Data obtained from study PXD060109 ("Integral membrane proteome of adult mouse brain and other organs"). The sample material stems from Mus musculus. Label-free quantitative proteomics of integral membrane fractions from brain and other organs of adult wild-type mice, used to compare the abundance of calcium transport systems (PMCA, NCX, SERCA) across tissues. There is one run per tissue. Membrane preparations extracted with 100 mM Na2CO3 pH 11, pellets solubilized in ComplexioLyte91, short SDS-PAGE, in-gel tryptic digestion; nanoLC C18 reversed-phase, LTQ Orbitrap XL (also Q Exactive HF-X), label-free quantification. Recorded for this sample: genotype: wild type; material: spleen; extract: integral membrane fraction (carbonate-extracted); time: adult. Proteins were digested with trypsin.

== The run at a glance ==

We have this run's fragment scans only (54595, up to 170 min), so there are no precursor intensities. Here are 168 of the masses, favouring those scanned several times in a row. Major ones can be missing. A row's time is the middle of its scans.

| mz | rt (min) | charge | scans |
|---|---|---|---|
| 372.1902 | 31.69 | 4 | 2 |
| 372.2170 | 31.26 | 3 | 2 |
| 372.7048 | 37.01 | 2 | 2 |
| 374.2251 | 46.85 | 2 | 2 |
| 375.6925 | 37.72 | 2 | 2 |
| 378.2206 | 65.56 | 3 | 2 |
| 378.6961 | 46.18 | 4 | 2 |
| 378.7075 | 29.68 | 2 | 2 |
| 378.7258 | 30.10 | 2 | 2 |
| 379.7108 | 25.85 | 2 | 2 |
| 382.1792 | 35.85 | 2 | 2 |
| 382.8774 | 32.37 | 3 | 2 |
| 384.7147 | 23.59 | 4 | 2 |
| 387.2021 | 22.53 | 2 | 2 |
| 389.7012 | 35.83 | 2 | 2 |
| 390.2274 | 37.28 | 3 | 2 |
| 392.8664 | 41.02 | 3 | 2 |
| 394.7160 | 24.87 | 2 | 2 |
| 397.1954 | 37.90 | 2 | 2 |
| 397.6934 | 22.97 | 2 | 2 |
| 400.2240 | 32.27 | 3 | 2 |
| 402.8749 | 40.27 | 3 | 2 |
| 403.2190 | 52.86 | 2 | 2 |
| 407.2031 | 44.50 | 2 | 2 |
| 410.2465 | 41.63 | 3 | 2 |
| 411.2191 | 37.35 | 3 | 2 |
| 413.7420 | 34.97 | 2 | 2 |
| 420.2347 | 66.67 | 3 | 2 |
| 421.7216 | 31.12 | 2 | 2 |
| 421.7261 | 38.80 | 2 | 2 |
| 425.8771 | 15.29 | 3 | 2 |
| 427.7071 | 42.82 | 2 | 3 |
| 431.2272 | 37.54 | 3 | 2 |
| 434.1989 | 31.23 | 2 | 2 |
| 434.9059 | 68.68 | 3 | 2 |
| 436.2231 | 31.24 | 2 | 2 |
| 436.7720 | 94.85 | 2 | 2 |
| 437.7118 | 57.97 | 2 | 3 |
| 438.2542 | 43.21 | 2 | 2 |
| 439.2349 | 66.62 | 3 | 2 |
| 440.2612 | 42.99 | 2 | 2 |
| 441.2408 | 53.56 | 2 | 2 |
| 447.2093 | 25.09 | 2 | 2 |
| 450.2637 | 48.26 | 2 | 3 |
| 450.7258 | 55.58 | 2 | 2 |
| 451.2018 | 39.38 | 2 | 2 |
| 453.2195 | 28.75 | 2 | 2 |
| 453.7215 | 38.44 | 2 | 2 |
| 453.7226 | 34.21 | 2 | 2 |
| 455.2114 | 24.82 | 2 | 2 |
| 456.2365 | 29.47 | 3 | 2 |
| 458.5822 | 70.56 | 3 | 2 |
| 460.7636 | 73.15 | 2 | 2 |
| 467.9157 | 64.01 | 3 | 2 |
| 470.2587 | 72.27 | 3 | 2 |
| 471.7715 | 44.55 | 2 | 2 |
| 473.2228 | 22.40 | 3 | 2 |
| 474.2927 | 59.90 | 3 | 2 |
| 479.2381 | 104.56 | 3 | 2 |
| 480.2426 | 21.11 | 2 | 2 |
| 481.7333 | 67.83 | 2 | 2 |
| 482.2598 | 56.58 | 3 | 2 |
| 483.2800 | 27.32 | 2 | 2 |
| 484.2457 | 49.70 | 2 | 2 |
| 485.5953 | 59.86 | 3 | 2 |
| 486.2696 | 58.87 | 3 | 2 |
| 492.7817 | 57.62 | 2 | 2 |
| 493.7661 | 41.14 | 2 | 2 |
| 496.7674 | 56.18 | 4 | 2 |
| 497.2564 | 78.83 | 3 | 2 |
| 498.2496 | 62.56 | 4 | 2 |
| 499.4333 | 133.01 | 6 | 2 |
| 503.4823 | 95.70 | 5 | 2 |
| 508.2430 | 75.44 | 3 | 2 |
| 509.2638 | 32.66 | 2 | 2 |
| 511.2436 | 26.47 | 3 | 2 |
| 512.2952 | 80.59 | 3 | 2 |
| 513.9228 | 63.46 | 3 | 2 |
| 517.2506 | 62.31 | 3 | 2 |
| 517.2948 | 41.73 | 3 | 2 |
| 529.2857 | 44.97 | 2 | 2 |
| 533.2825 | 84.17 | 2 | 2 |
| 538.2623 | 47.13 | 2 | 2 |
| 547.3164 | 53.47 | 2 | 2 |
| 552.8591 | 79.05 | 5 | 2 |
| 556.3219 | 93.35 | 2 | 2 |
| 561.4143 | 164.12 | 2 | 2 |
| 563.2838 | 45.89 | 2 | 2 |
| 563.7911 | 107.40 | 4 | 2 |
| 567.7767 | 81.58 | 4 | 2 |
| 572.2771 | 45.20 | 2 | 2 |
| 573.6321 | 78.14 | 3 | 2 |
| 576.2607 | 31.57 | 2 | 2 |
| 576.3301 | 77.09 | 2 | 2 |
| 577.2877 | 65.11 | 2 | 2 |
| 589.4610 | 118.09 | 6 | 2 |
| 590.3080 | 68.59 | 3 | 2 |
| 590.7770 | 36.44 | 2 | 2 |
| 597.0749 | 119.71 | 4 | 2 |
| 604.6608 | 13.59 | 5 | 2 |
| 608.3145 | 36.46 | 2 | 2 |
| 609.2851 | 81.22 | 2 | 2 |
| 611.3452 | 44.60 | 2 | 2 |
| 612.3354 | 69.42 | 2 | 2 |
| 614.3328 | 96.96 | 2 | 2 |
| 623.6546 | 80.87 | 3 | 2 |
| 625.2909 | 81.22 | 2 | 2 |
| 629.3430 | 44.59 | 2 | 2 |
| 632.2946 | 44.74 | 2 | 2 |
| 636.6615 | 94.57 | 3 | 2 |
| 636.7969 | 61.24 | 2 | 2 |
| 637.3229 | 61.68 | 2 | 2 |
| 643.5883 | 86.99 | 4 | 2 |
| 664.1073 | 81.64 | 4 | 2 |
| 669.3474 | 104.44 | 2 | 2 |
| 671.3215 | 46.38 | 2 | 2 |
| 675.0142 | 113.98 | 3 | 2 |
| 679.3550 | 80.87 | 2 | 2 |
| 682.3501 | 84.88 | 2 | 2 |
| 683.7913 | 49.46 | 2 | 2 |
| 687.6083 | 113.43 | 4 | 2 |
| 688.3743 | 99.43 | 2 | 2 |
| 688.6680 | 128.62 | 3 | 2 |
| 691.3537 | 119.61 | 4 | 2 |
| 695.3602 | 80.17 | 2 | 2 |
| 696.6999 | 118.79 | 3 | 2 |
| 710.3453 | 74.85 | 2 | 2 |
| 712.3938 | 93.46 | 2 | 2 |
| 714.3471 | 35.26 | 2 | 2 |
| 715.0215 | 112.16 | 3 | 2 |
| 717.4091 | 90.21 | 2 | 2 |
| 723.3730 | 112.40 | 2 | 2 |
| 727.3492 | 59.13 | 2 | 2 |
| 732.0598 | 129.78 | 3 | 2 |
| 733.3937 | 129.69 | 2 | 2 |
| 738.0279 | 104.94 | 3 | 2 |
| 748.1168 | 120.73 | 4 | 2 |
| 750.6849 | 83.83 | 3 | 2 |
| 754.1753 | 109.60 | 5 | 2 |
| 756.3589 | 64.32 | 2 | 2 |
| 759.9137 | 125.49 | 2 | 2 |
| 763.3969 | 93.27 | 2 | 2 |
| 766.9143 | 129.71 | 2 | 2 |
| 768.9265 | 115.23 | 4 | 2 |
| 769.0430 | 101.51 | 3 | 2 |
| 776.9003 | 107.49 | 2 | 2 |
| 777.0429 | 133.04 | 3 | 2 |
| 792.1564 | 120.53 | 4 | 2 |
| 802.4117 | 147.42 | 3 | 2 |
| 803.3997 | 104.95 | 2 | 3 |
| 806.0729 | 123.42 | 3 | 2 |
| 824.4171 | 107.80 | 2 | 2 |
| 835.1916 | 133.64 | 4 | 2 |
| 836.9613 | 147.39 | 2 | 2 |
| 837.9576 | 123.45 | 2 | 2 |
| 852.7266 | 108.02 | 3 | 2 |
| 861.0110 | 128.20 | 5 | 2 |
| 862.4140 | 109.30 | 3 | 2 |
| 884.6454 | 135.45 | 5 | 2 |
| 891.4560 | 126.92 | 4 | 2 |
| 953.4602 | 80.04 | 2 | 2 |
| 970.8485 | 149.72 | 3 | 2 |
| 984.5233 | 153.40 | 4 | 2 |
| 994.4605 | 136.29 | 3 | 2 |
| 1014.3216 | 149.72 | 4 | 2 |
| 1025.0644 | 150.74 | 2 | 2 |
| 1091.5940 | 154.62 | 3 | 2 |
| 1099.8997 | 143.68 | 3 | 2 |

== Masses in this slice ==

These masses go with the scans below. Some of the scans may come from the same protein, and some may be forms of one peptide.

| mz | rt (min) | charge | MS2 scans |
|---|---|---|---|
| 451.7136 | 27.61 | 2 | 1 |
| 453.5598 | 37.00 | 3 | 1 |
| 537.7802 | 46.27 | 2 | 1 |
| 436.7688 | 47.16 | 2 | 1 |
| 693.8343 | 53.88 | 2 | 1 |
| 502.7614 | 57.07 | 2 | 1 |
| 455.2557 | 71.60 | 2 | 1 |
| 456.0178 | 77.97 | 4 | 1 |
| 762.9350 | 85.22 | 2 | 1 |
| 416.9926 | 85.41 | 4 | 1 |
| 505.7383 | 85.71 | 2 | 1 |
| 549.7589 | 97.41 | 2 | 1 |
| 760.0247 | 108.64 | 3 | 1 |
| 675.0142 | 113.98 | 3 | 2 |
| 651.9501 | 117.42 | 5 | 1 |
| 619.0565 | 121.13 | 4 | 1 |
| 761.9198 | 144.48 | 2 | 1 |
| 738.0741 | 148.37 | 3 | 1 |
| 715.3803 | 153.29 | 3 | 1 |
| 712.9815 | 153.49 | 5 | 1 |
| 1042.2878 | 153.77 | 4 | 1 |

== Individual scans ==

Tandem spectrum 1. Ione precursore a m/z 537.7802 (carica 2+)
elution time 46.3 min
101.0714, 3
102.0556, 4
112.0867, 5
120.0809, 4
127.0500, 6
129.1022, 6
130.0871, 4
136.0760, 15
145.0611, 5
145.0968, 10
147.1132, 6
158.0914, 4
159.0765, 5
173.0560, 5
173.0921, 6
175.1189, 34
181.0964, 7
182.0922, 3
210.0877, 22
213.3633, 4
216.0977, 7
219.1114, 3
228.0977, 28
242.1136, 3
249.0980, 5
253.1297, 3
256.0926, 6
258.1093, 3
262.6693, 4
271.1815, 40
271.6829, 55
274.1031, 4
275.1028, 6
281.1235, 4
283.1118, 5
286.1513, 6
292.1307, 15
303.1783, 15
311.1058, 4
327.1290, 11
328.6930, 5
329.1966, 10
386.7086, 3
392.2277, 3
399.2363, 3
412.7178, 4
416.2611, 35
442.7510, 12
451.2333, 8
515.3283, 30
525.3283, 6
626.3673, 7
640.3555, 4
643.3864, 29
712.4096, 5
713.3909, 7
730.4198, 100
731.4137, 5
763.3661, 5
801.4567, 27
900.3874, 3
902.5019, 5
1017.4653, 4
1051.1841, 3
Leading candidate: [+27.9949]-GSTASQVLQR
Est. probability: 60%
Alternatives: GS[+27.9949]TASQVLQR (25%); something unlisted (15%)
Ion assignments (best match): imm(Q) = 101.0714, imm(R-NH3) = 112.0867, a2+ = 145.0611, int(TA-CO) = 145.0968, y1-NH3+ = 158.0914, int(AS) = 159.0765, b2+ = 173.0560, int(TA) = 173.0921, y1+ = 175.1189, int(SQ) = 216.0977, b3-H2O+ = 256.0926, b3+ = 274.1031, y2-NH3+ = 286.1513, y2+ = 303.1783, b4-H2O+ = 327.1290, y7-H2O++ = 392.2277, y3-NH3+ = 399.2363, y3+ = 416.2611, y8-H2O++ = 442.7510, y4+ = 515.3283, y5-NH3+ = 626.3673, y5+ = 643.3864, y6-H2O+ = 712.4096, y6-NH3+ = 713.3909, y6+ = 730.4198, y7+ = 801.4567, y8+ = 902.5019

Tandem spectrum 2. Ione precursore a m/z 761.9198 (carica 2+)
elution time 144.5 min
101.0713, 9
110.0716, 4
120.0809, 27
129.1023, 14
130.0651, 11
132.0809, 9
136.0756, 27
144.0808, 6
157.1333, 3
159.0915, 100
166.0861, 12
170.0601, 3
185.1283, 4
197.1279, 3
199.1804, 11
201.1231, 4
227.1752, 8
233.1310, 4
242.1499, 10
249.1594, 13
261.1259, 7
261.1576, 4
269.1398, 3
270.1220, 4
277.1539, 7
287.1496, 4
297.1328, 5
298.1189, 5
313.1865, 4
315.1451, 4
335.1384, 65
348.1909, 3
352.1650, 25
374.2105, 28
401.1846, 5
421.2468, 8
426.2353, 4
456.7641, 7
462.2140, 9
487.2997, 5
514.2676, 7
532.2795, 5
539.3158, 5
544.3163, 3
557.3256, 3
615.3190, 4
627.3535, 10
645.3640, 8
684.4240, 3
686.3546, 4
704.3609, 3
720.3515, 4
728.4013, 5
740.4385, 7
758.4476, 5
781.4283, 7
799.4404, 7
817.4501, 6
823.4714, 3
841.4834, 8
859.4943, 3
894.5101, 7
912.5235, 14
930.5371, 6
Leading candidate: IIM[+15.9949]IGTLTALQWF
Est. probability: 99%
Alternatives: none close
Ion assignments: imm(Q) = 101.0713, imm(F) = 120.0809, int(AL-CO) = 157.1333, imm(W) = 159.0915, y1+ = 166.0861, int(AL) = 185.1283, a2+ = 199.1804, b2+ = 227.1752, int(IM[+15.9949]-CO) = 233.1310, int(LQ) = 242.1499, int(IM[+15.9949]) = 261.1259, int(QW-CO) = 287.1496, int(ALQ) = 313.1865, int(QW) = 315.1451, y2+ = 352.1650, b3+ = 374.2105, y3-H2O+ = 462.2140, b4+ = 487.2997, b5+ = 544.3163, b6-H2O+ = 627.3535, b6+ = 645.3640, b7-H2O+ = 740.4385, b7+ = 758.4476, b8-H2O+ = 841.4834, b8+ = 859.4943, b9-H2O+ = 912.5235, b9+ = 930.5371

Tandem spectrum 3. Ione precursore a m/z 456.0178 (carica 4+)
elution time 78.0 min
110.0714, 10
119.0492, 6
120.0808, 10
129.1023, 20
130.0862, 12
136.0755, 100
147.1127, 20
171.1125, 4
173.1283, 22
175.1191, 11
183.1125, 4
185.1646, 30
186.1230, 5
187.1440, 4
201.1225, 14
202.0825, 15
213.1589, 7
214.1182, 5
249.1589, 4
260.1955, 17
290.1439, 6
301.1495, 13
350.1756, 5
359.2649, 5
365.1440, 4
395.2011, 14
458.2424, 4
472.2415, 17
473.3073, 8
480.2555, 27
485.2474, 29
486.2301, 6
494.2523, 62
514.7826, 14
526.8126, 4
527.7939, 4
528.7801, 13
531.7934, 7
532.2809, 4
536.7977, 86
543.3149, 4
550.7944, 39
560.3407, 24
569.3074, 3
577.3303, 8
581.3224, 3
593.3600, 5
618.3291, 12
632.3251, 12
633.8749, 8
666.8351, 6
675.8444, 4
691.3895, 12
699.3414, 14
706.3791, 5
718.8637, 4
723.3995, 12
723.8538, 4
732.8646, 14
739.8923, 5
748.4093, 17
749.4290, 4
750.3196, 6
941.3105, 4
Leading candidate: LVINDLTYHVRPPKR
Est. probability: 99%
Alternatives: none close
Ion assignments: imm(H) = 110.0714, imm(Y) = 136.0755, y1+ = 175.1191, a2+ = 185.1646, b2+ = 213.1589, y4++ = 249.1589, y8++ = 526.8126, y9++ = 577.3303, y10++ = 633.8749, y11++ = 691.3895, y12-NH3++ = 739.8923, y12++ = 748.4093
Likely interfering peptide: AREEFRPTIYSNVIK/4 at m/z 456.50, with y1+ = 147.1127, y2+ = 260.1955, y3+ = 359.2649, y4+ = 473.3073, b4+ = 486.2301, y5+ = 560.3407, y6+ = 723.3995

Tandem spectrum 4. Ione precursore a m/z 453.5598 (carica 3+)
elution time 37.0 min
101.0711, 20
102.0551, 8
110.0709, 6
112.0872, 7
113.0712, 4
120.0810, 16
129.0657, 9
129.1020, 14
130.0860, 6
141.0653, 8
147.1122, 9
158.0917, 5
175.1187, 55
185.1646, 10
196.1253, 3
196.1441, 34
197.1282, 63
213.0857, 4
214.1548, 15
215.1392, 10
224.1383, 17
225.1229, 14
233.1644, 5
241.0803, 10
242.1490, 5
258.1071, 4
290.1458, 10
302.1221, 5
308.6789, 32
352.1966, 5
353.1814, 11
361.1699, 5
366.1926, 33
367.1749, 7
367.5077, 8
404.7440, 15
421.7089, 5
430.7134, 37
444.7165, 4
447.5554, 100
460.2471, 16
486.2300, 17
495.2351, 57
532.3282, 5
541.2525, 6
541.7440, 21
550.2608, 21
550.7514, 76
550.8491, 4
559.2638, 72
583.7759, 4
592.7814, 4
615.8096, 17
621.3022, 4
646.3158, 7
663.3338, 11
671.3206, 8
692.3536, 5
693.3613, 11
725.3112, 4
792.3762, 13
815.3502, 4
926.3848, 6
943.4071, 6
Leading candidate: QLQEEDRGIDR
Est. probability: 99%
Alternatives: none close
Ion assignments: a1+ = 101.0711, imm(E) = 102.0551, imm(R-NH3) = 112.0872, y1-NH3+ = 158.0917, y1+ = 175.1187, a2+ = 214.1548, b2-H2O+ = 224.1383, b2-NH3+ = 225.1229, b2+ = 242.1490, int(QE) = 258.1071, y2+ = 290.1458, y5++ = 308.6789, b3-H2O+ = 352.1966, b3-NH3+ = 353.1814, y6++ = 366.1926, y7-H2O++ = 421.7089, y7++ = 430.7134, p-H2O+++ = 447.5554, y4+ = 460.2471, y8-H2O++ = 486.2300, y8++ = 495.2351, y9-H2O++ = 550.2608, y9-NH3++ = 550.7514, y9++ = 559.2638, b10-H2O++ = 583.7759, b10++ = 592.7814, y10++ = 615.8096, b6-H2O+ = 725.3112

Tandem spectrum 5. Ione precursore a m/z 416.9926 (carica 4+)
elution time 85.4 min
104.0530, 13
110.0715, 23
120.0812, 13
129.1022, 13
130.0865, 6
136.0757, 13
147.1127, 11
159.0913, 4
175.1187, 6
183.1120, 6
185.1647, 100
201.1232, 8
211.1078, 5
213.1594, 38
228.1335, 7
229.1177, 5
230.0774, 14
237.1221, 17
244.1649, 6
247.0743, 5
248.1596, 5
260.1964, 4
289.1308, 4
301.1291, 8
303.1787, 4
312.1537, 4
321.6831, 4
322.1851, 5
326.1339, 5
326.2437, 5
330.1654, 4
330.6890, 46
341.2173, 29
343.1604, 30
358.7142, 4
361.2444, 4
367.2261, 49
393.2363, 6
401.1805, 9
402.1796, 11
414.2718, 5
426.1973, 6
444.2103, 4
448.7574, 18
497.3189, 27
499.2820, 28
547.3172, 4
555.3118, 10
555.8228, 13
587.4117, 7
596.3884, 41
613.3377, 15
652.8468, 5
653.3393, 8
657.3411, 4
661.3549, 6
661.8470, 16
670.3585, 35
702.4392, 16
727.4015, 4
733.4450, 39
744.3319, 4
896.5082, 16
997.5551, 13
Against scan 3, this peptide measures about 156.10 Da lighter. Recurring here: that scan's b2+. Moved by the same mass, divided by the ion's charge: that scan's y8++ to 448.7574 (y7++ here), y9++ to 499.2820 (y8++ here), y10++ to 555.8228 (y9++ here), y11++ to 613.3377 (y10++ here), y12++ to 670.3585 (y11++ here).
Leading candidate: LVINDLTYHVRPPK
Est. probability: 99%
Alternatives: none close
Ion assignments: imm(H) = 110.0715, y1-H2O+ = 129.1022, y1-NH3+ = 130.0865, imm(Y) = 136.0757, y1+ = 147.1127, a2+ = 185.1647, int(DL-CO) = 201.1232, b2+ = 213.1594, int(IN) = 228.1335, int(DL) = 229.1177, int(ND) = 230.0774, y2+ = 244.1649, int(YH) = 301.1291, int(DLT-H2O) = 312.1537, b3+ = 326.2437, int(DLT) = 330.1654, y3+ = 341.2173, int(IND) = 343.1604, y6-NH3++ = 358.7142, y6++ = 367.2261, int(HVR) = 393.2363, int(TYH) = 402.1796, int(NDLT) = 444.2103, y7++ = 448.7574, y4+ = 497.3189, y8++ = 499.2820, b5+ = 555.3118, y9++ = 555.8228, y5+ = 596.3884, y10++ = 613.3377, y11-H2O++ = 661.3549, y11-NH3++ = 661.8470, y11++ = 670.3585, y6+ = 733.4450, y7+ = 896.5082, y8+ = 997.5551

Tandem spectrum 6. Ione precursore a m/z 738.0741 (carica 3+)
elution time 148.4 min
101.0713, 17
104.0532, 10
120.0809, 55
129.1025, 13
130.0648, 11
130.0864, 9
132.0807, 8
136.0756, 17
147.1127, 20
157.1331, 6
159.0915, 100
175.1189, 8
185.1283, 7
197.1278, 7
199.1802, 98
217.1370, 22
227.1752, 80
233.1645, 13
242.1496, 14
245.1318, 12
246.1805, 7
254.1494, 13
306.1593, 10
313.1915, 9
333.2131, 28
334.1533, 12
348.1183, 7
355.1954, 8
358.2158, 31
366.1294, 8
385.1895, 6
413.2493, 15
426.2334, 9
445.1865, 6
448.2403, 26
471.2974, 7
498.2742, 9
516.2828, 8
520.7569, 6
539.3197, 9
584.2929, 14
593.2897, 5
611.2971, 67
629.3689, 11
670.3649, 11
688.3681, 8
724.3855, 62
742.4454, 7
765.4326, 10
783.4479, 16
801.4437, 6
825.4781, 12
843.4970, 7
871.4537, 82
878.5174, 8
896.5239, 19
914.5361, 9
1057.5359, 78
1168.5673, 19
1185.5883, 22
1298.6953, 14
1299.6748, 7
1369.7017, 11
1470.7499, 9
Leading candidate: IIMIGTLTALQWFIYDSVK
Est. probability: 99%
Alternatives: none close
Ion assignments: imm(Q) = 101.0713, imm(M) = 104.0532, imm(F) = 120.0809, y1-H2O+ = 129.1025, y1-NH3+ = 130.0864, imm(Y) = 136.0756, y1+ = 147.1127, int(AL-CO) = 157.1331, imm(W) = 159.0915, int(AL) = 185.1283, a2+ = 199.1802, int(IM-CO) = 217.1370, b2+ = 227.1752, int(LQ) = 242.1496, int(IM) = 245.1318, y2+ = 246.1805, y5++ = 306.1593, y3+ = 333.2131, int(WF) = 334.1533, int(YDS-H2O) = 348.1183, b3+ = 358.2158, int(YDS) = 366.1294, y4+ = 448.2403, b4+ = 471.2974, y8-NH3++ = 520.7569, y9-H2O++ = 584.2929, y9++ = 593.2897, y5+ = 611.2971, b6+ = 629.3689, y6+ = 724.3855, b7+ = 742.4454, b8-H2O+ = 825.4781, b8+ = 843.4970, y7+ = 871.4537, b9-H2O+ = 896.5239, b9+ = 914.5361, y8+ = 1057.5359, y9-NH3+ = 1168.5673, y9+ = 1185.5883, y11+ = 1369.7017, y12+ = 1470.7499

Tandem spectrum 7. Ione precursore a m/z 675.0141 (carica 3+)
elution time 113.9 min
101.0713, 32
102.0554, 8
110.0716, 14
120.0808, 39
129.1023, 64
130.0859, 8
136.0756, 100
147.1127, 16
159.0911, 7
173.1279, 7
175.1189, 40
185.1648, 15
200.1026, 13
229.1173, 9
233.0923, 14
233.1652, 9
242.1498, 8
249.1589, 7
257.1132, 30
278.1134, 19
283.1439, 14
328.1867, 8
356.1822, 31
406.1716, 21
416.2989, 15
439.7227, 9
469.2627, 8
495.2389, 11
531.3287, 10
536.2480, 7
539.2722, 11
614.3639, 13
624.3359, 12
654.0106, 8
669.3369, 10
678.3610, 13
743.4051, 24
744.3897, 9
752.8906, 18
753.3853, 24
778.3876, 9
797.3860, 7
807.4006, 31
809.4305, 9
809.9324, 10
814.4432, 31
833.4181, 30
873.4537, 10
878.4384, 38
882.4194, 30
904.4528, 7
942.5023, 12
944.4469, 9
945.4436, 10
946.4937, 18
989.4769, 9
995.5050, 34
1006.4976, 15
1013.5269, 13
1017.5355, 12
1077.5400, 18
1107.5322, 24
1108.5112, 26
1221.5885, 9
Leading candidate: YNQLKDAIAQAEM[+15.9949]DLKR
Est. probability: 99%
Alternatives: none close
Ion assignments: imm(Q) = 101.0713, imm(E) = 102.0554, imm(Y) = 136.0756, y1+ = 175.1189, int(AQ) = 200.1026, int(DL) = 229.1173, int(QL) = 242.1498, b2+ = 278.1134, b3+ = 406.1716, y3+ = 416.2989, y7++ = 439.7227, y8-NH3++ = 495.2389, y4+ = 531.3287, y9++ = 539.2722, y5-CH4SO+ = 614.3639, p-NH3+++ = 669.3369, y5+ = 678.3610, y6-CH4SO+ = 743.4051, y13-NH3++ = 744.3897, y13++ = 752.8906, y13++ isotope = 753.3853, y6+ = 807.4006, y14++ = 809.4305, y14++ isotope = 809.9324, y7-CH4SO+ = 814.4432, b7+ = 833.4181, y15++ = 873.4537, y7+ = 878.4384, y8-CH4SO+ = 942.5023, b8+ = 946.4937, y8-NH3+ = 989.4769, y8+ = 1006.4976, b9+ = 1017.5355, y9+ = 1077.5400

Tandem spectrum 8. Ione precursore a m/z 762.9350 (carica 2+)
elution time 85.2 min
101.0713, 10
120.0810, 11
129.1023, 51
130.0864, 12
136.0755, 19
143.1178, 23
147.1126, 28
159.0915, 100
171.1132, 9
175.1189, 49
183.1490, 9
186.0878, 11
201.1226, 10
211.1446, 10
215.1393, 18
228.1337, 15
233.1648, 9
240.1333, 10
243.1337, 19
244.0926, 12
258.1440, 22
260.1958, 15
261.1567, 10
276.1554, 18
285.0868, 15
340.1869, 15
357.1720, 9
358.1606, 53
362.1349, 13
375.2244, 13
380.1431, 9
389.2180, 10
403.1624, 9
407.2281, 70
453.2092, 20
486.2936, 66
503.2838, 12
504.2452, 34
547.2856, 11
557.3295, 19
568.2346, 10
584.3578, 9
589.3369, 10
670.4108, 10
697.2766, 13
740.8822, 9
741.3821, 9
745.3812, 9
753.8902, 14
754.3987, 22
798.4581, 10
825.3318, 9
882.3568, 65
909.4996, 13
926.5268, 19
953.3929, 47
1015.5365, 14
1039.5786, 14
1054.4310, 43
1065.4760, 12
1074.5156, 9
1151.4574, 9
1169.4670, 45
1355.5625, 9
Leading candidate: LEDLKQQLAPLEK
Est. probability: 99%
Alternatives: none close
Ion assignments: imm(Q) = 101.0713, y1-H2O+ = 129.1023, y1-NH3+ = 130.0864, y1+ = 147.1126, a2+ = 215.1393, b2+ = 243.1337, y2-H2O+ = 258.1440, y2+ = 276.1554, int(PLE) = 340.1869, b3+ = 358.1606, y4+ = 486.2936, y5+ = 557.3295, y10++ = 584.3578, y6+ = 670.4108, y8-NH3+ = 909.4996, y8+ = 926.5268, b9+ = 1039.5786

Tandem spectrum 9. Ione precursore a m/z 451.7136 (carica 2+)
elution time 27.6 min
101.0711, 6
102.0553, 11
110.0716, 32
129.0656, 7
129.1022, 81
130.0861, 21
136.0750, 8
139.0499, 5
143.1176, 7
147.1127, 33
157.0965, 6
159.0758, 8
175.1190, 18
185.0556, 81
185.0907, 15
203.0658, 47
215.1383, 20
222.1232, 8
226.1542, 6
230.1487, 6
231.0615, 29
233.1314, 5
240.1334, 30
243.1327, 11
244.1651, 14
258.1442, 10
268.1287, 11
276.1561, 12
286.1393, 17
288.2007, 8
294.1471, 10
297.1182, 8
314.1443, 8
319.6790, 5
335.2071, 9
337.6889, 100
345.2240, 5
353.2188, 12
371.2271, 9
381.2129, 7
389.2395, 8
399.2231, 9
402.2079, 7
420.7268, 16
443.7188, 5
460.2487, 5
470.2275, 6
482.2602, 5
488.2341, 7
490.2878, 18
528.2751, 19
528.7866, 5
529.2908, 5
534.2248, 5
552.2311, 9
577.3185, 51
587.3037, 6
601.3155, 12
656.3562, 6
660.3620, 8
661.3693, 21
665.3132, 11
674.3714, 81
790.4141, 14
Leading candidate: no reliable match

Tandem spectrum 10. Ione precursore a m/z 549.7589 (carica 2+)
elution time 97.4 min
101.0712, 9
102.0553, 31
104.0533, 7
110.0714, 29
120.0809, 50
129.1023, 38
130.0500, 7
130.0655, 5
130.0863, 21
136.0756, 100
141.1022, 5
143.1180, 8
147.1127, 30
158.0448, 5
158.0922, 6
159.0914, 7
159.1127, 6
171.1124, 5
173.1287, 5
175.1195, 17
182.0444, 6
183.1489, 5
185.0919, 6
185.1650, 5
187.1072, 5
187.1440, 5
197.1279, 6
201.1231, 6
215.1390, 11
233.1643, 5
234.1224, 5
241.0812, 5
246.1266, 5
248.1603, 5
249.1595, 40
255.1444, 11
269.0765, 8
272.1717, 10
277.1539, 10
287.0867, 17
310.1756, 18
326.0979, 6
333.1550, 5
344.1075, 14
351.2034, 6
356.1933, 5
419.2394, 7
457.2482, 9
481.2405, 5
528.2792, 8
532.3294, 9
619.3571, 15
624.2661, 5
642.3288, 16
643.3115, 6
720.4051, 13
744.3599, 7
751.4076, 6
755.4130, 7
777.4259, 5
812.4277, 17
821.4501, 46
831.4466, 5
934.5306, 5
Leading candidate: [+27.9949]-EEGLNAFYK
Est. probability: 85%
Alternatives: something unlisted (15%)
Ion assignments: imm(E) = 102.0553, imm(F) = 120.0809, y1-H2O+ = 129.1023, a1+ = 130.0500, y1-NH3+ = 130.0863, imm(Y) = 136.0756, int(GL-CO) = 143.1180, y1+ = 147.1127, b1+ = 158.0448, int(GL) = 171.1124, b2-H2O+ = 269.0765, b2+ = 287.0867, y2+ = 310.1756, b3-H2O+ = 326.0979, int(NAF) = 333.1550, b3+ = 344.1075, int(GLNA) = 356.1933, y3+ = 457.2482, y4+ = 528.2792, b6-H2O+ = 624.2661, y5+ = 642.3288, y6+ = 755.4130, y7+ = 812.4277

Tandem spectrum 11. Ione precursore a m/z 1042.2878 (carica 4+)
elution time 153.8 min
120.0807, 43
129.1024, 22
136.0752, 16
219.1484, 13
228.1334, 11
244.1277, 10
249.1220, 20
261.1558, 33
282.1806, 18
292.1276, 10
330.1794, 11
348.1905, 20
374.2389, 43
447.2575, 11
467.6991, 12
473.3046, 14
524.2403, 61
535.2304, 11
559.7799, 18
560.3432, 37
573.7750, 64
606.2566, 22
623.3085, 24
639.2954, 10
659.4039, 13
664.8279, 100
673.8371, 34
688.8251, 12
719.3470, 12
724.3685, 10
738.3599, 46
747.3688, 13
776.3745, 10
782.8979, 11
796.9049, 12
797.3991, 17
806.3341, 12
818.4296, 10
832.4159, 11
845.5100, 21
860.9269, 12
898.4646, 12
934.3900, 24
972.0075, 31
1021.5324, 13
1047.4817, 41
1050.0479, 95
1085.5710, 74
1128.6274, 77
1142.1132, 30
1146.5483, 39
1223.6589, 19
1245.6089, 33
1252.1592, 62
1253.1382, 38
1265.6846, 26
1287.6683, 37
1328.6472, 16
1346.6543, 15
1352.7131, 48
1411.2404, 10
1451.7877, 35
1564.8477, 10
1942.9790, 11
Leading candidate: SEC[+57.0215]TKAEQLVVTFVAGYIAGVFC[+57.0215]AIVSHPADSVVSVLNK
Est. probability: 99%
Alternatives: none close
Ion assignments: imm(F) = 120.0807, y1-H2O+ = 129.1024, imm(Y) = 136.0752, int(LN) = 228.1334, y2-NH3+ = 244.1277, int(TF) = 249.1220, y2+ = 261.1558, int(AGY) = 292.1276, int(VTF-H2O) = 330.1794, int(VTF) = 348.1905, y3+ = 374.2389, int(VVTF) = 447.2575, b8++ = 467.6991, y4+ = 473.3046, b9++ = 524.2403, y5+ = 560.3432, b10++ = 573.7750, b5+ = 606.2566, b11++ = 623.3085, y6+ = 659.4039, b12-H2O++ = 664.8279, b12++ = 673.8371, b13-H2O++ = 738.3599, b13++ = 747.3688, b14++ = 796.9049, b7+ = 806.3341, b15++ = 832.4159, y8+ = 845.5100, b16++ = 860.9269, y17++ = 898.4646, b8+ = 934.3900, y18++ = 972.0075, y19++ = 1021.5324, b9+ = 1047.4817, y20++ = 1050.0479, y21++ = 1085.5710, y11+ = 1128.6274, y22++ = 1142.1132, b10+ = 1146.5483, y23++ = 1223.6589, b11+ = 1245.6089, y24++ = 1252.1592, y12+ = 1265.6846, y25++ = 1287.6683, b12-H2O+ = 1328.6472, b12+ = 1346.6543, y13+ = 1352.7131, y14+ = 1451.7877, y15+ = 1564.8477, y18+ = 1942.9790

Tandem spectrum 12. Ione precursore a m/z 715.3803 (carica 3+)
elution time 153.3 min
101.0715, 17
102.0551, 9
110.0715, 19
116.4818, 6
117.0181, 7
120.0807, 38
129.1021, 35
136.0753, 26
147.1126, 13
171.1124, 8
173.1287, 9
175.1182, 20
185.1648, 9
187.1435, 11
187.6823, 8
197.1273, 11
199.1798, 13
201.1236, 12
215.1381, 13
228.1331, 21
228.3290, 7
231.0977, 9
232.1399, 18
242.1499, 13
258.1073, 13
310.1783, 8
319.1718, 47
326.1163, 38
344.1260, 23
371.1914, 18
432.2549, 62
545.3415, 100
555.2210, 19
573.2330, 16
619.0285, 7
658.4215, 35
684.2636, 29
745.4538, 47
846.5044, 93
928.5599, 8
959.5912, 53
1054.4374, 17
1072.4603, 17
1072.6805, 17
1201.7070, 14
Leading candidate: C[+39.9949]TVQTEIQEIITSILLSGR
Est. probability: 70%
Alternatives: something unlisted (30%)
Ion assignments: imm(Q) = 101.0715, imm(E) = 102.0551, int(TV-CO) = 173.1287, y1+ = 175.1182, int(IT-CO) = 187.1435, int(IT-H2O) = 197.1273, int(TV) = 201.1236, int(IT) = 215.1381, int(VQ) = 228.1331, int(TE) = 231.0977, y2+ = 232.1399, int(IQ) = 242.1499, int(QE) = 258.1073, y3+ = 319.1718, b3-H2O+ = 326.1163, b3+ = 344.1260, int(EIQ) = 371.1914, y4+ = 432.2549, y5+ = 545.3415, b5-H2O+ = 555.2210, b5+ = 573.2330, y6+ = 658.4215, b6-H2O+ = 684.2636, y7+ = 745.4538, y8+ = 846.5044, y9+ = 959.5912, b9-H2O+ = 1054.4374, b9+ = 1072.4603, y10+ = 1072.6805, y11+ = 1201.7070

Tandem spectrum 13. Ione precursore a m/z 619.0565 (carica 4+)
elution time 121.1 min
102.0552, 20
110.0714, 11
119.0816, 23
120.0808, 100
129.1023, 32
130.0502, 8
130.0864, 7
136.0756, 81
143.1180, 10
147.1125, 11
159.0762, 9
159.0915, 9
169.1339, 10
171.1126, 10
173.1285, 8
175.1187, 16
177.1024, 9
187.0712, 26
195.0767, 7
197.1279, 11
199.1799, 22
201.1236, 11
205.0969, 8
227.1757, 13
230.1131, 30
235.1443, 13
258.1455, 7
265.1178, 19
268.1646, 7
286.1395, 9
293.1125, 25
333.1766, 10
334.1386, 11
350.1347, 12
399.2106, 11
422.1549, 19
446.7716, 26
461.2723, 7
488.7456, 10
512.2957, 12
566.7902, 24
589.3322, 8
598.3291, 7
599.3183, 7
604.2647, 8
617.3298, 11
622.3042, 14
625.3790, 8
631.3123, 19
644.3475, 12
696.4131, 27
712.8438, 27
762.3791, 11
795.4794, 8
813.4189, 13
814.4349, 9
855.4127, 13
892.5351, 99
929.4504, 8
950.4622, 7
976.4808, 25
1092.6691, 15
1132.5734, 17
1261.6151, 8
Leading candidate: ILGEGFFGEVYEGVYTNHKGEK
Est. probability: 99%
Alternatives: none close
Ion assignments: imm(E) = 102.0552, imm(H) = 110.0714, imm(F) = 120.0808, y1-H2O+ = 129.1023, y1-NH3+ = 130.0864, imm(Y) = 136.0756, int(LG-CO) = 143.1180, y1+ = 147.1125, int(GE-CO) = 159.0762, int(LG) = 171.1126, int(GF-CO) = 177.1024, int(GE) = 187.0712, a2+ = 199.1799, int(GF) = 205.0969, b2+ = 227.1757, y2-H2O+ = 258.1455, int(YT) = 265.1178, int(GEV) = 286.1395, int(YE) = 293.1125, y3+ = 333.1766, int(EGF) = 334.1386, int(YEG) = 350.1347, y4+ = 461.2723, y8++ = 488.7456, y10++ = 566.7902, a6+ = 589.3322, y5+ = 598.3291, b6-H2O+ = 599.3183, b6+ = 617.3298, y11-H2O++ = 622.3042, y11++ = 631.3123, y12++ = 712.8438, y13++ = 762.3791, y7+ = 813.4189, y15++ = 855.4127, b9+ = 950.4622, y8+ = 976.4808, y10+ = 1132.5734, y11+ = 1261.6151

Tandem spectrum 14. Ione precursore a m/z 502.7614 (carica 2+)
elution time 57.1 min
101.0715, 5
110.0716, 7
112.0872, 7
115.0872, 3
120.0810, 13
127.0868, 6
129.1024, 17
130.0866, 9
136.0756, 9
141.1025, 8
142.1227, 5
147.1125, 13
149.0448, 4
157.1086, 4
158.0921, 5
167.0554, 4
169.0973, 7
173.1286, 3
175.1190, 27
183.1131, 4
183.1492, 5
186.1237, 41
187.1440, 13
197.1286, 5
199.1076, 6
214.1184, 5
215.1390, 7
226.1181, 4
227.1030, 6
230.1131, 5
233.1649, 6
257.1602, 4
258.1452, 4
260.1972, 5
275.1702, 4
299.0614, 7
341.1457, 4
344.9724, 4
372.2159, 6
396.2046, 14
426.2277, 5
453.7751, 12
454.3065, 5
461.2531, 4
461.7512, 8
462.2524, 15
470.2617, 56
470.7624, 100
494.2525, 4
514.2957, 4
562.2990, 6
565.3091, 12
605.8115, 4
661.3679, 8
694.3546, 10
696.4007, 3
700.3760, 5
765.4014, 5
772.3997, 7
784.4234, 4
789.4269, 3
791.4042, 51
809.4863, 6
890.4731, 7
Leading candidate: NVPENLYR
Est. probability: 85%
Alternatives: something unlisted (15%)
Ion assignments: imm(R-NH3) = 112.0872, imm(Y) = 136.0756, y1-H2O+ = 157.1086, y1-NH3+ = 158.0921, y1+ = 175.1190, a2+ = 186.1237, b2+ = 214.1184, int(PEN) = 341.1457, y6++ = 396.2046, p-NH3++ = 494.2525, y4+ = 565.3091, y5+ = 694.3546, y6+ = 791.4042, y7+ = 890.4731

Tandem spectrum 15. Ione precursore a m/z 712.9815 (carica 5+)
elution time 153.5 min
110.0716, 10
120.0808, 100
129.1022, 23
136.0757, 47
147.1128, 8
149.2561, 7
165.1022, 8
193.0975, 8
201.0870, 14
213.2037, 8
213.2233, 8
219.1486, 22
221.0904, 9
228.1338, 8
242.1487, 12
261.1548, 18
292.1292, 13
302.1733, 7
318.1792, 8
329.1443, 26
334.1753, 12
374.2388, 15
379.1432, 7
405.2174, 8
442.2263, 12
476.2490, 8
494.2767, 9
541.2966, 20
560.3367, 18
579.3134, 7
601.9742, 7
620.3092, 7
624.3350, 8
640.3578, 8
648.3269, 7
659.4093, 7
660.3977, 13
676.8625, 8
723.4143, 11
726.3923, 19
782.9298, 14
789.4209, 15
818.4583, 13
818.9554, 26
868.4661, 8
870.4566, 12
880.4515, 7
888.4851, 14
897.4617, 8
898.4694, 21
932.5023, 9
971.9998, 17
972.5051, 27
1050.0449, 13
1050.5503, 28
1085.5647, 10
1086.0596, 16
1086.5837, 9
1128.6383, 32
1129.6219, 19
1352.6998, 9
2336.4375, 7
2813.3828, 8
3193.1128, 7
Compared with scan 11, the neutral mass is about 605.25 Da lighter. Shared peaks include that scan's y5+, y6+, y11+, y13+, y17++, y18++, y20++ and y21++. Shifted by that mass: that scan's b7+ to 201.0870 (b2+ here), b8+ to 329.1443 (b3+ here), b9+ to 442.2263 (b4+ here), b10+ to 541.2966 (b5+ here), b11+ to 640.3578 (b6+ here).
Leading candidate: AEQLVVTFVAGYIAGVFC[+57.0215]AIVSHPADSVVSVLNK
Est. probability: 99%
Alternatives: none close
Ion assignments: imm(H) = 110.0716, imm(F) = 120.0808, y1-H2O+ = 129.1022, imm(Y) = 136.0757, y1+ = 147.1128, int(GY-CO) = 193.0975, b2+ = 201.0870, int(GY) = 221.0904, int(LN) = 228.1338, int(QL) = 242.1487, y2+ = 261.1548, int(AGY) = 292.1292, int(FVA) = 318.1792, b3+ = 329.1443, int(GYI) = 334.1753, y3+ = 374.2388, int(FC[+57.0215]A) = 379.1432, b4+ = 442.2263, b5+ = 541.2966, y5+ = 560.3367, y12-H2O++ = 624.3350, b6+ = 640.3578, y6+ = 659.4093, y13++ = 676.8625, b7-H2O+ = 723.4143, y14++ = 726.3923, y15++ = 782.9298, y16++ = 818.4583, b8-H2O+ = 870.4566, b8+ = 888.4851, y17++ = 898.4694, y18++ = 971.9998, y18++ isotope = 972.5051, y20++ = 1050.0449, y20++ isotope = 1050.5503, y21++ = 1085.5647, y21++ isotope = 1086.0596, y11+ = 1128.6383, y13+ = 1352.6998

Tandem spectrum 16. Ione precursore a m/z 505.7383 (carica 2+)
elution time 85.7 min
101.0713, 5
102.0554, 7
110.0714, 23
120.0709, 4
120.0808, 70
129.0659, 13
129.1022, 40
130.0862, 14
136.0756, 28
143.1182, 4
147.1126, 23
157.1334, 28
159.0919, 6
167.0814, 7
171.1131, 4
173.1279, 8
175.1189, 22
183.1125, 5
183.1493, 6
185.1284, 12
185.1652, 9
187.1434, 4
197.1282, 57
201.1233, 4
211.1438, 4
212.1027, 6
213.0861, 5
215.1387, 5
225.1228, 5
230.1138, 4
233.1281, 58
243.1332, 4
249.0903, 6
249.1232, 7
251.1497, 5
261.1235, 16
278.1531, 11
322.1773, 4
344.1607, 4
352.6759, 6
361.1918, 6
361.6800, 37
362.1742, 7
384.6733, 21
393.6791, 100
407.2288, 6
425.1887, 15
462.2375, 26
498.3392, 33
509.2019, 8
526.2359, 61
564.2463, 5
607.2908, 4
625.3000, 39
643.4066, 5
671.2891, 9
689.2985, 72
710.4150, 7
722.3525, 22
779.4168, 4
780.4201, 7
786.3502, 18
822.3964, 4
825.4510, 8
Leading candidate: [-17.0265]-QIPYTM[+15.9949]MK
Est. probability: 95%
Alternatives: none close
Ion assignments: imm(Q) = 101.0713, y1-H2O+ = 129.1022, y1-NH3+ = 130.0862, imm(Y) = 136.0756, y1+ = 147.1126, int(IP-CO) = 183.1493, a2+ = 197.1282, int(IP) = 211.1438, b2+ = 225.1228, int(TM[+15.9949]) = 249.0903, y2-NH3+ = 261.1235, y2+ = 278.1531, b3+ = 322.1773, y3-CH4SO+ = 361.1918, y6-CH4SO++ = 361.6800, y6-H2O++ = 384.6733, y6++ = 393.6791, y3+ = 425.1887, y4-CH4SO+ = 462.2375, int(PYTM[+15.9949]) = 509.2019, y4+ = 526.2359, y5-CH4SO+ = 625.3000, y5-H2O+ = 671.2891, y5+ = 689.2985, y6-CH4SO+ = 722.3525, y6+ = 786.3502

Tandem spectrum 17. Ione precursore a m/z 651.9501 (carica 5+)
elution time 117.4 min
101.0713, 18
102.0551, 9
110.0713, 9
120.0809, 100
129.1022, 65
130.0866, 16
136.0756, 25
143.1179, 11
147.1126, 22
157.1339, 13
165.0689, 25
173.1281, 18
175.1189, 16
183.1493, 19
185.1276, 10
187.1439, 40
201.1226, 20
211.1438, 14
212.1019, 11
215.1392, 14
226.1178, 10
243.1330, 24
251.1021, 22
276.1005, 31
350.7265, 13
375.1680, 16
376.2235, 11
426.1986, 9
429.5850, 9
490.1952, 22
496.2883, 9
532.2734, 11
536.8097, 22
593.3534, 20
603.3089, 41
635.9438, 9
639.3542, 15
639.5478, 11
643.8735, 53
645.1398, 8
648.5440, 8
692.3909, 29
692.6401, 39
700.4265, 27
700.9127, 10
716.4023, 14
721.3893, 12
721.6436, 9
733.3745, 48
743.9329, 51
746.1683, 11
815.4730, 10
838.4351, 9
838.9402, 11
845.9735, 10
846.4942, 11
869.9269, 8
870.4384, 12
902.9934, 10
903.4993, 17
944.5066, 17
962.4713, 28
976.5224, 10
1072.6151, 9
Leading candidate: TLVQQLYTTLC[+57.0215]IEQHQLNKER[+14.0157]ELVER
Est. probability: 15%
Alternatives: TLVQQLYTTLC[+57.0215]IEQHQLNKERE[+14.0157]LVER (10%); TLVQQLYTTLC[+57.0215]IEQHQLNKERELVE[+14.0157]R (10%); something unlisted (65%)
Ion assignments (best match): imm(Q) = 101.0713, imm(E) = 102.0551, imm(H) = 110.0713, imm(Y) = 136.0756, y1+ = 175.1189, a2+ = 187.1439, b2+ = 215.1392, y8++ = 536.8097, p-NH3^5 = 648.5440, y6+ = 815.4730, y8+ = 1072.6151

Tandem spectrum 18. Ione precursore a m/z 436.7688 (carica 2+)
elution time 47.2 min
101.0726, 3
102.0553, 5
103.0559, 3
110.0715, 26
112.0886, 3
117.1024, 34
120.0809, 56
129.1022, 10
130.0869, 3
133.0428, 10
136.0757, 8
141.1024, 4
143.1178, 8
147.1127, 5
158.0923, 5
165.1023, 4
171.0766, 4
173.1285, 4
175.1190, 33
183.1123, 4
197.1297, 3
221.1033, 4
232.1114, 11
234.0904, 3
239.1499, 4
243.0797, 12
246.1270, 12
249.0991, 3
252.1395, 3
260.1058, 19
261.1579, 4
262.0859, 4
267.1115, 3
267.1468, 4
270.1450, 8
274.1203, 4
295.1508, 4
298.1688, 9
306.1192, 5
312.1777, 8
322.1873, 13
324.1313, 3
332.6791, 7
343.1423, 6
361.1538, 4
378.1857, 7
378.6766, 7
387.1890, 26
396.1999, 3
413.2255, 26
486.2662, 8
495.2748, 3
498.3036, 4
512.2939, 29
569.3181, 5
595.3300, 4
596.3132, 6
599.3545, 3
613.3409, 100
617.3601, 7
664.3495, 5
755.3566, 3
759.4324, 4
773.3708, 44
Leading candidate: VRIEISR
Est. probability: 60%
Alternatives: something unlisted (40%)
Ion assignments: imm(E) = 102.0553, y1-NH3+ = 158.0923, y1+ = 175.1190, b2-NH3+ = 239.1499, y4-H2O+ = 486.2662, b4+ = 498.3036, y5-H2O+ = 599.3545, y5+ = 617.3601

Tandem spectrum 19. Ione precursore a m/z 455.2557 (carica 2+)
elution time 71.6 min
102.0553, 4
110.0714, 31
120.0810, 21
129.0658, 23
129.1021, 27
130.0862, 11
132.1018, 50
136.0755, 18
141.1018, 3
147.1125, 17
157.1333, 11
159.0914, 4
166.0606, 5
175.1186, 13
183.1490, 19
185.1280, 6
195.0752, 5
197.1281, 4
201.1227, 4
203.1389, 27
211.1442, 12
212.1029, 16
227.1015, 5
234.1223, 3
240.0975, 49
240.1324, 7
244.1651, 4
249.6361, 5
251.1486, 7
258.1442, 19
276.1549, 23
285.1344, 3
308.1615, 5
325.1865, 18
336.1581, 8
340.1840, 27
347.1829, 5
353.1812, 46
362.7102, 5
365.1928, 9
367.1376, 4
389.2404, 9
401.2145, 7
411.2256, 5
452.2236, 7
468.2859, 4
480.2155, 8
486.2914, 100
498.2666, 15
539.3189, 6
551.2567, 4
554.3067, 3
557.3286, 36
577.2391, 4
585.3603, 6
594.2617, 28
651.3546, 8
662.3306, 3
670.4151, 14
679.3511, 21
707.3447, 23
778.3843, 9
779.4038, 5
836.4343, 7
Relative to scan 8, this peptide measures about 615.36 Da lighter. The peaks in common include scan 8's y1+, y2+, y4+, y5+ and y6+.
Leading candidate: [-17.0265]-QQLAPLEK
Est. probability: 99%
Alternatives: none close
Ion assignments: imm(E) = 102.0553, y1-H2O+ = 129.1021, y1-NH3+ = 130.0862, y1+ = 147.1125, int(LA-CO) = 157.1333, int(PL-CO) = 183.1490, int(LA) = 185.1280, int(PL) = 211.1442, a2+ = 212.1029, b2+ = 240.0975, y2-H2O+ = 258.1442, y2+ = 276.1549, a3+ = 325.1865, b3-NH3+ = 336.1581, int(PLE) = 340.1840, b3+ = 353.1812, y3+ = 389.2404, int(APLE) = 411.2256, y4-H2O+ = 468.2859, y4+ = 486.2914, y5-H2O+ = 539.3189, y5+ = 557.3286, y6+ = 670.4151

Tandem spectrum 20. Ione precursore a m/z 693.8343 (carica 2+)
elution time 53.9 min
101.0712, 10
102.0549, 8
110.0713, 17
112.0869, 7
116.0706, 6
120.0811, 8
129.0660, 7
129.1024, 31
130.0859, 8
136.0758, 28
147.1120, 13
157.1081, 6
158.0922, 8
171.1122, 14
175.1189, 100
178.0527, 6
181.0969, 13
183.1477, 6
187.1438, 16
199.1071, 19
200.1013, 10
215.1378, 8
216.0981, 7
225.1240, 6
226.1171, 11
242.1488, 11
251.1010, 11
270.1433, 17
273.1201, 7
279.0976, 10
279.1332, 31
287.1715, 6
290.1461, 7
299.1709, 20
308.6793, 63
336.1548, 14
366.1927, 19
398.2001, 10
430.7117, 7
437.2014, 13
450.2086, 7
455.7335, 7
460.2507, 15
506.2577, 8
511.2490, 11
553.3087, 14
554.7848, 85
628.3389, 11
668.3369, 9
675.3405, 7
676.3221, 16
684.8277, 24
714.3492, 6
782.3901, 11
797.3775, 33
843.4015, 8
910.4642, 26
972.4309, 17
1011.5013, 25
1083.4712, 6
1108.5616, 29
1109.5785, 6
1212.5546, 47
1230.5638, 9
Relative to scan 4, the neutral mass is about 28.00 Da heavier. Shared peaks include scan 4's y1+, y2+, y4+, y5++, y6++ and y7++. Moved by the same mass: scan 4's b2+ to 270.1433.
Leading candidate: [+27.9949]-QLQEEDRGIDR
Est. probability: 70%
Alternatives: something unlisted (30%)
Ion assignments: imm(Q) = 101.0712, imm(E) = 102.0549, imm(R-NH3) = 112.0869, a1+ = 129.0660, y1-H2O+ = 157.1081, y1-NH3+ = 158.0922, y1+ = 175.1189, a2+ = 242.1488, b2+ = 270.1433, y2-NH3+ = 273.1201, y2+ = 290.1461, y5++ = 308.6793, y6++ = 366.1927, b3+ = 398.2001, y7++ = 430.7117, y4+ = 460.2507, p-H2O++ = 684.8277, y6-NH3+ = 714.3492, y7-NH3+ = 843.4015, y8-NH3+ = 972.4309, b10+ = 1212.5546
Likely interfering peptide: YDPTIEDSYRK/2 at m/z 693.83, with y1+ = 147.1120, b2+ = 279.0976, y4+ = 553.3087, y5+ = 668.3369, y6+ = 797.3775, y7+ = 910.4642, y9+ = 1108.5616

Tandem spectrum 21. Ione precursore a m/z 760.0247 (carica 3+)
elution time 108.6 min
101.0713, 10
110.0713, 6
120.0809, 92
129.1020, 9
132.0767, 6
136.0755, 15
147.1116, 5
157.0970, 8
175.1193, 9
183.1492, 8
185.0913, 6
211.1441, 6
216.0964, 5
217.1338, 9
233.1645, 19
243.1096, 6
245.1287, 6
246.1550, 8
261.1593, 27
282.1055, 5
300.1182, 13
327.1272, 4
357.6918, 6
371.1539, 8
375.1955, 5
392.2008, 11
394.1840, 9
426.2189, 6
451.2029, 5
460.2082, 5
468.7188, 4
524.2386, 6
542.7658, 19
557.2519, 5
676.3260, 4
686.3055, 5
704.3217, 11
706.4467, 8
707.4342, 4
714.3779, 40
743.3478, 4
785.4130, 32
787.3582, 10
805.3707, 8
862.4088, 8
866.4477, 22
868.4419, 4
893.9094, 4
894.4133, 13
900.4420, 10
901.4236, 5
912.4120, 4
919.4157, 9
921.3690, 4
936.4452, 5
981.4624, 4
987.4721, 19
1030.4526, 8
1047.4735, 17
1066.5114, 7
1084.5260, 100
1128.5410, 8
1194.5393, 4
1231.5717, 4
Leading candidate: LPDGSSFTNQFPSDAPLEEAR
Est. probability: 99%
Alternatives: none close
Ion assignments: imm(Q) = 101.0713, imm(F) = 120.0809, int(PS-CO) = 157.0970, y1+ = 175.1193, a2+ = 183.1492, int(PS) = 185.0913, b2+ = 211.1441, int(TN) = 216.0964, int(FP-CO) = 217.1338, int(NQ) = 243.1096, int(FP) = 245.1287, y2+ = 246.1550, int(PSD-H2O) = 282.1055, int(PSD) = 300.1182, y6++ = 357.6918, int(PSDA) = 371.1539, y3+ = 375.1955, y10++ = 542.7658, b6+ = 557.2519, a7+ = 676.3260, b7-H2O+ = 686.3055, b7+ = 704.3217, y6+ = 714.3779, y7+ = 785.4130, b8-H2O+ = 787.3582, b8+ = 805.3707, y8+ = 900.4420, b9+ = 919.4157, y9+ = 987.4721, b10-NH3+ = 1030.4526, b10+ = 1047.4735, y10-H2O+ = 1066.5114, y10+ = 1084.5260, b11+ = 1194.5393

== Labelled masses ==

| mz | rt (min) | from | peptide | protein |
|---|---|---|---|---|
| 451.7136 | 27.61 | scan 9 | unknown | - |
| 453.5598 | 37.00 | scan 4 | QLQEEDRGIDR | Mcu |
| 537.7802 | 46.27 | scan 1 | [+27.9949]-GSTASQVLQR (site uncertain) | Slc25a3 |
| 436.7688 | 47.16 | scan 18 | VRIEISR (uncertain) | Mcu (or a close relative), if the peptide is right |
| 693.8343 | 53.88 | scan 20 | [+27.9949]-QLQEEDRGIDR (uncertain) | Mcu, if the peptide is right |
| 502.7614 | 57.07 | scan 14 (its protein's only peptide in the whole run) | NVPENLYR | Ms4a4d (rests on one peptide) |
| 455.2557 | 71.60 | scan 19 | [-17.0265]-QQLAPLEK | Mcu |
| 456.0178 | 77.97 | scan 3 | LVINDLTYHVRPPKR | Mcu |
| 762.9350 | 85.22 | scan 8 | LEDLKQQLAPLEK | Mcu |
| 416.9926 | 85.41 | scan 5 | LVINDLTYHVRPPK | Mcu |
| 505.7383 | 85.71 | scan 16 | [-17.0265]-QIPYTM[+15.9949]MK | Slc25a3 |
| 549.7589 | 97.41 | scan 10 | [+27.9949]-EEGLNAFYK | Slc25a3 |
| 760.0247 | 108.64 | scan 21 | LPDGSSFTNQFPSDAPLEEAR | Ubxn4 |
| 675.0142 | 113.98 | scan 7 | YNQLKDAIAQAEM[+15.9949]DLKR | Mcu |
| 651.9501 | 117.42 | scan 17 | TLVQQLYTTLC[+57.0215]IEQHQLNKER[+14.0157]ELVER (only a guess) | Mcu, if the peptide is right |
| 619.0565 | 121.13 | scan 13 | ILGEGFFGEVYEGVYTNHKGEK | Ptk2b |
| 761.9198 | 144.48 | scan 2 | IIM[+15.9949]IGTLTALQWF | Slc25a3 |
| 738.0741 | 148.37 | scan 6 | IIMIGTLTALQWFIYDSVK | Slc25a3 |
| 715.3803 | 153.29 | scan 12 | C[+39.9949]TVQTEIQEIITSILLSGR (uncertain) | Ptk2b, if the peptide is right |
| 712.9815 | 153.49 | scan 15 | AEQLVVTFVAGYIAGVFC[+57.0215]AIVSHPADSVVSVLNK | Slc25a3 |
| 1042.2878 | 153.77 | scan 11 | SEC[+57.0215]TKAEQLVVTFVAGYIAGVFC[+57.0215]AIVSHPADSVVSVLNK | Slc25a3 |

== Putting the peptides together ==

- Scans 1, 2, 6, 10, 11, 15 and 16: 7 peptides of Solute carrier family 25 member 3 (Slc25a3, Q8VEM8). These scans cover residues 205-213, 222-229, 250-288, 291-300 and 314-332 of its 357 residues.
- Scans 3, 4, 5, 7, 8 and 19: 6 peptides of Calcium uniporter protein, mitochondrial (Mcu, Q3UMR5). These scans cover residues 113-123, 150-164, 206-218 and 316-332 of its 350 residues. Scans 17, 18 and 20 may belong here too.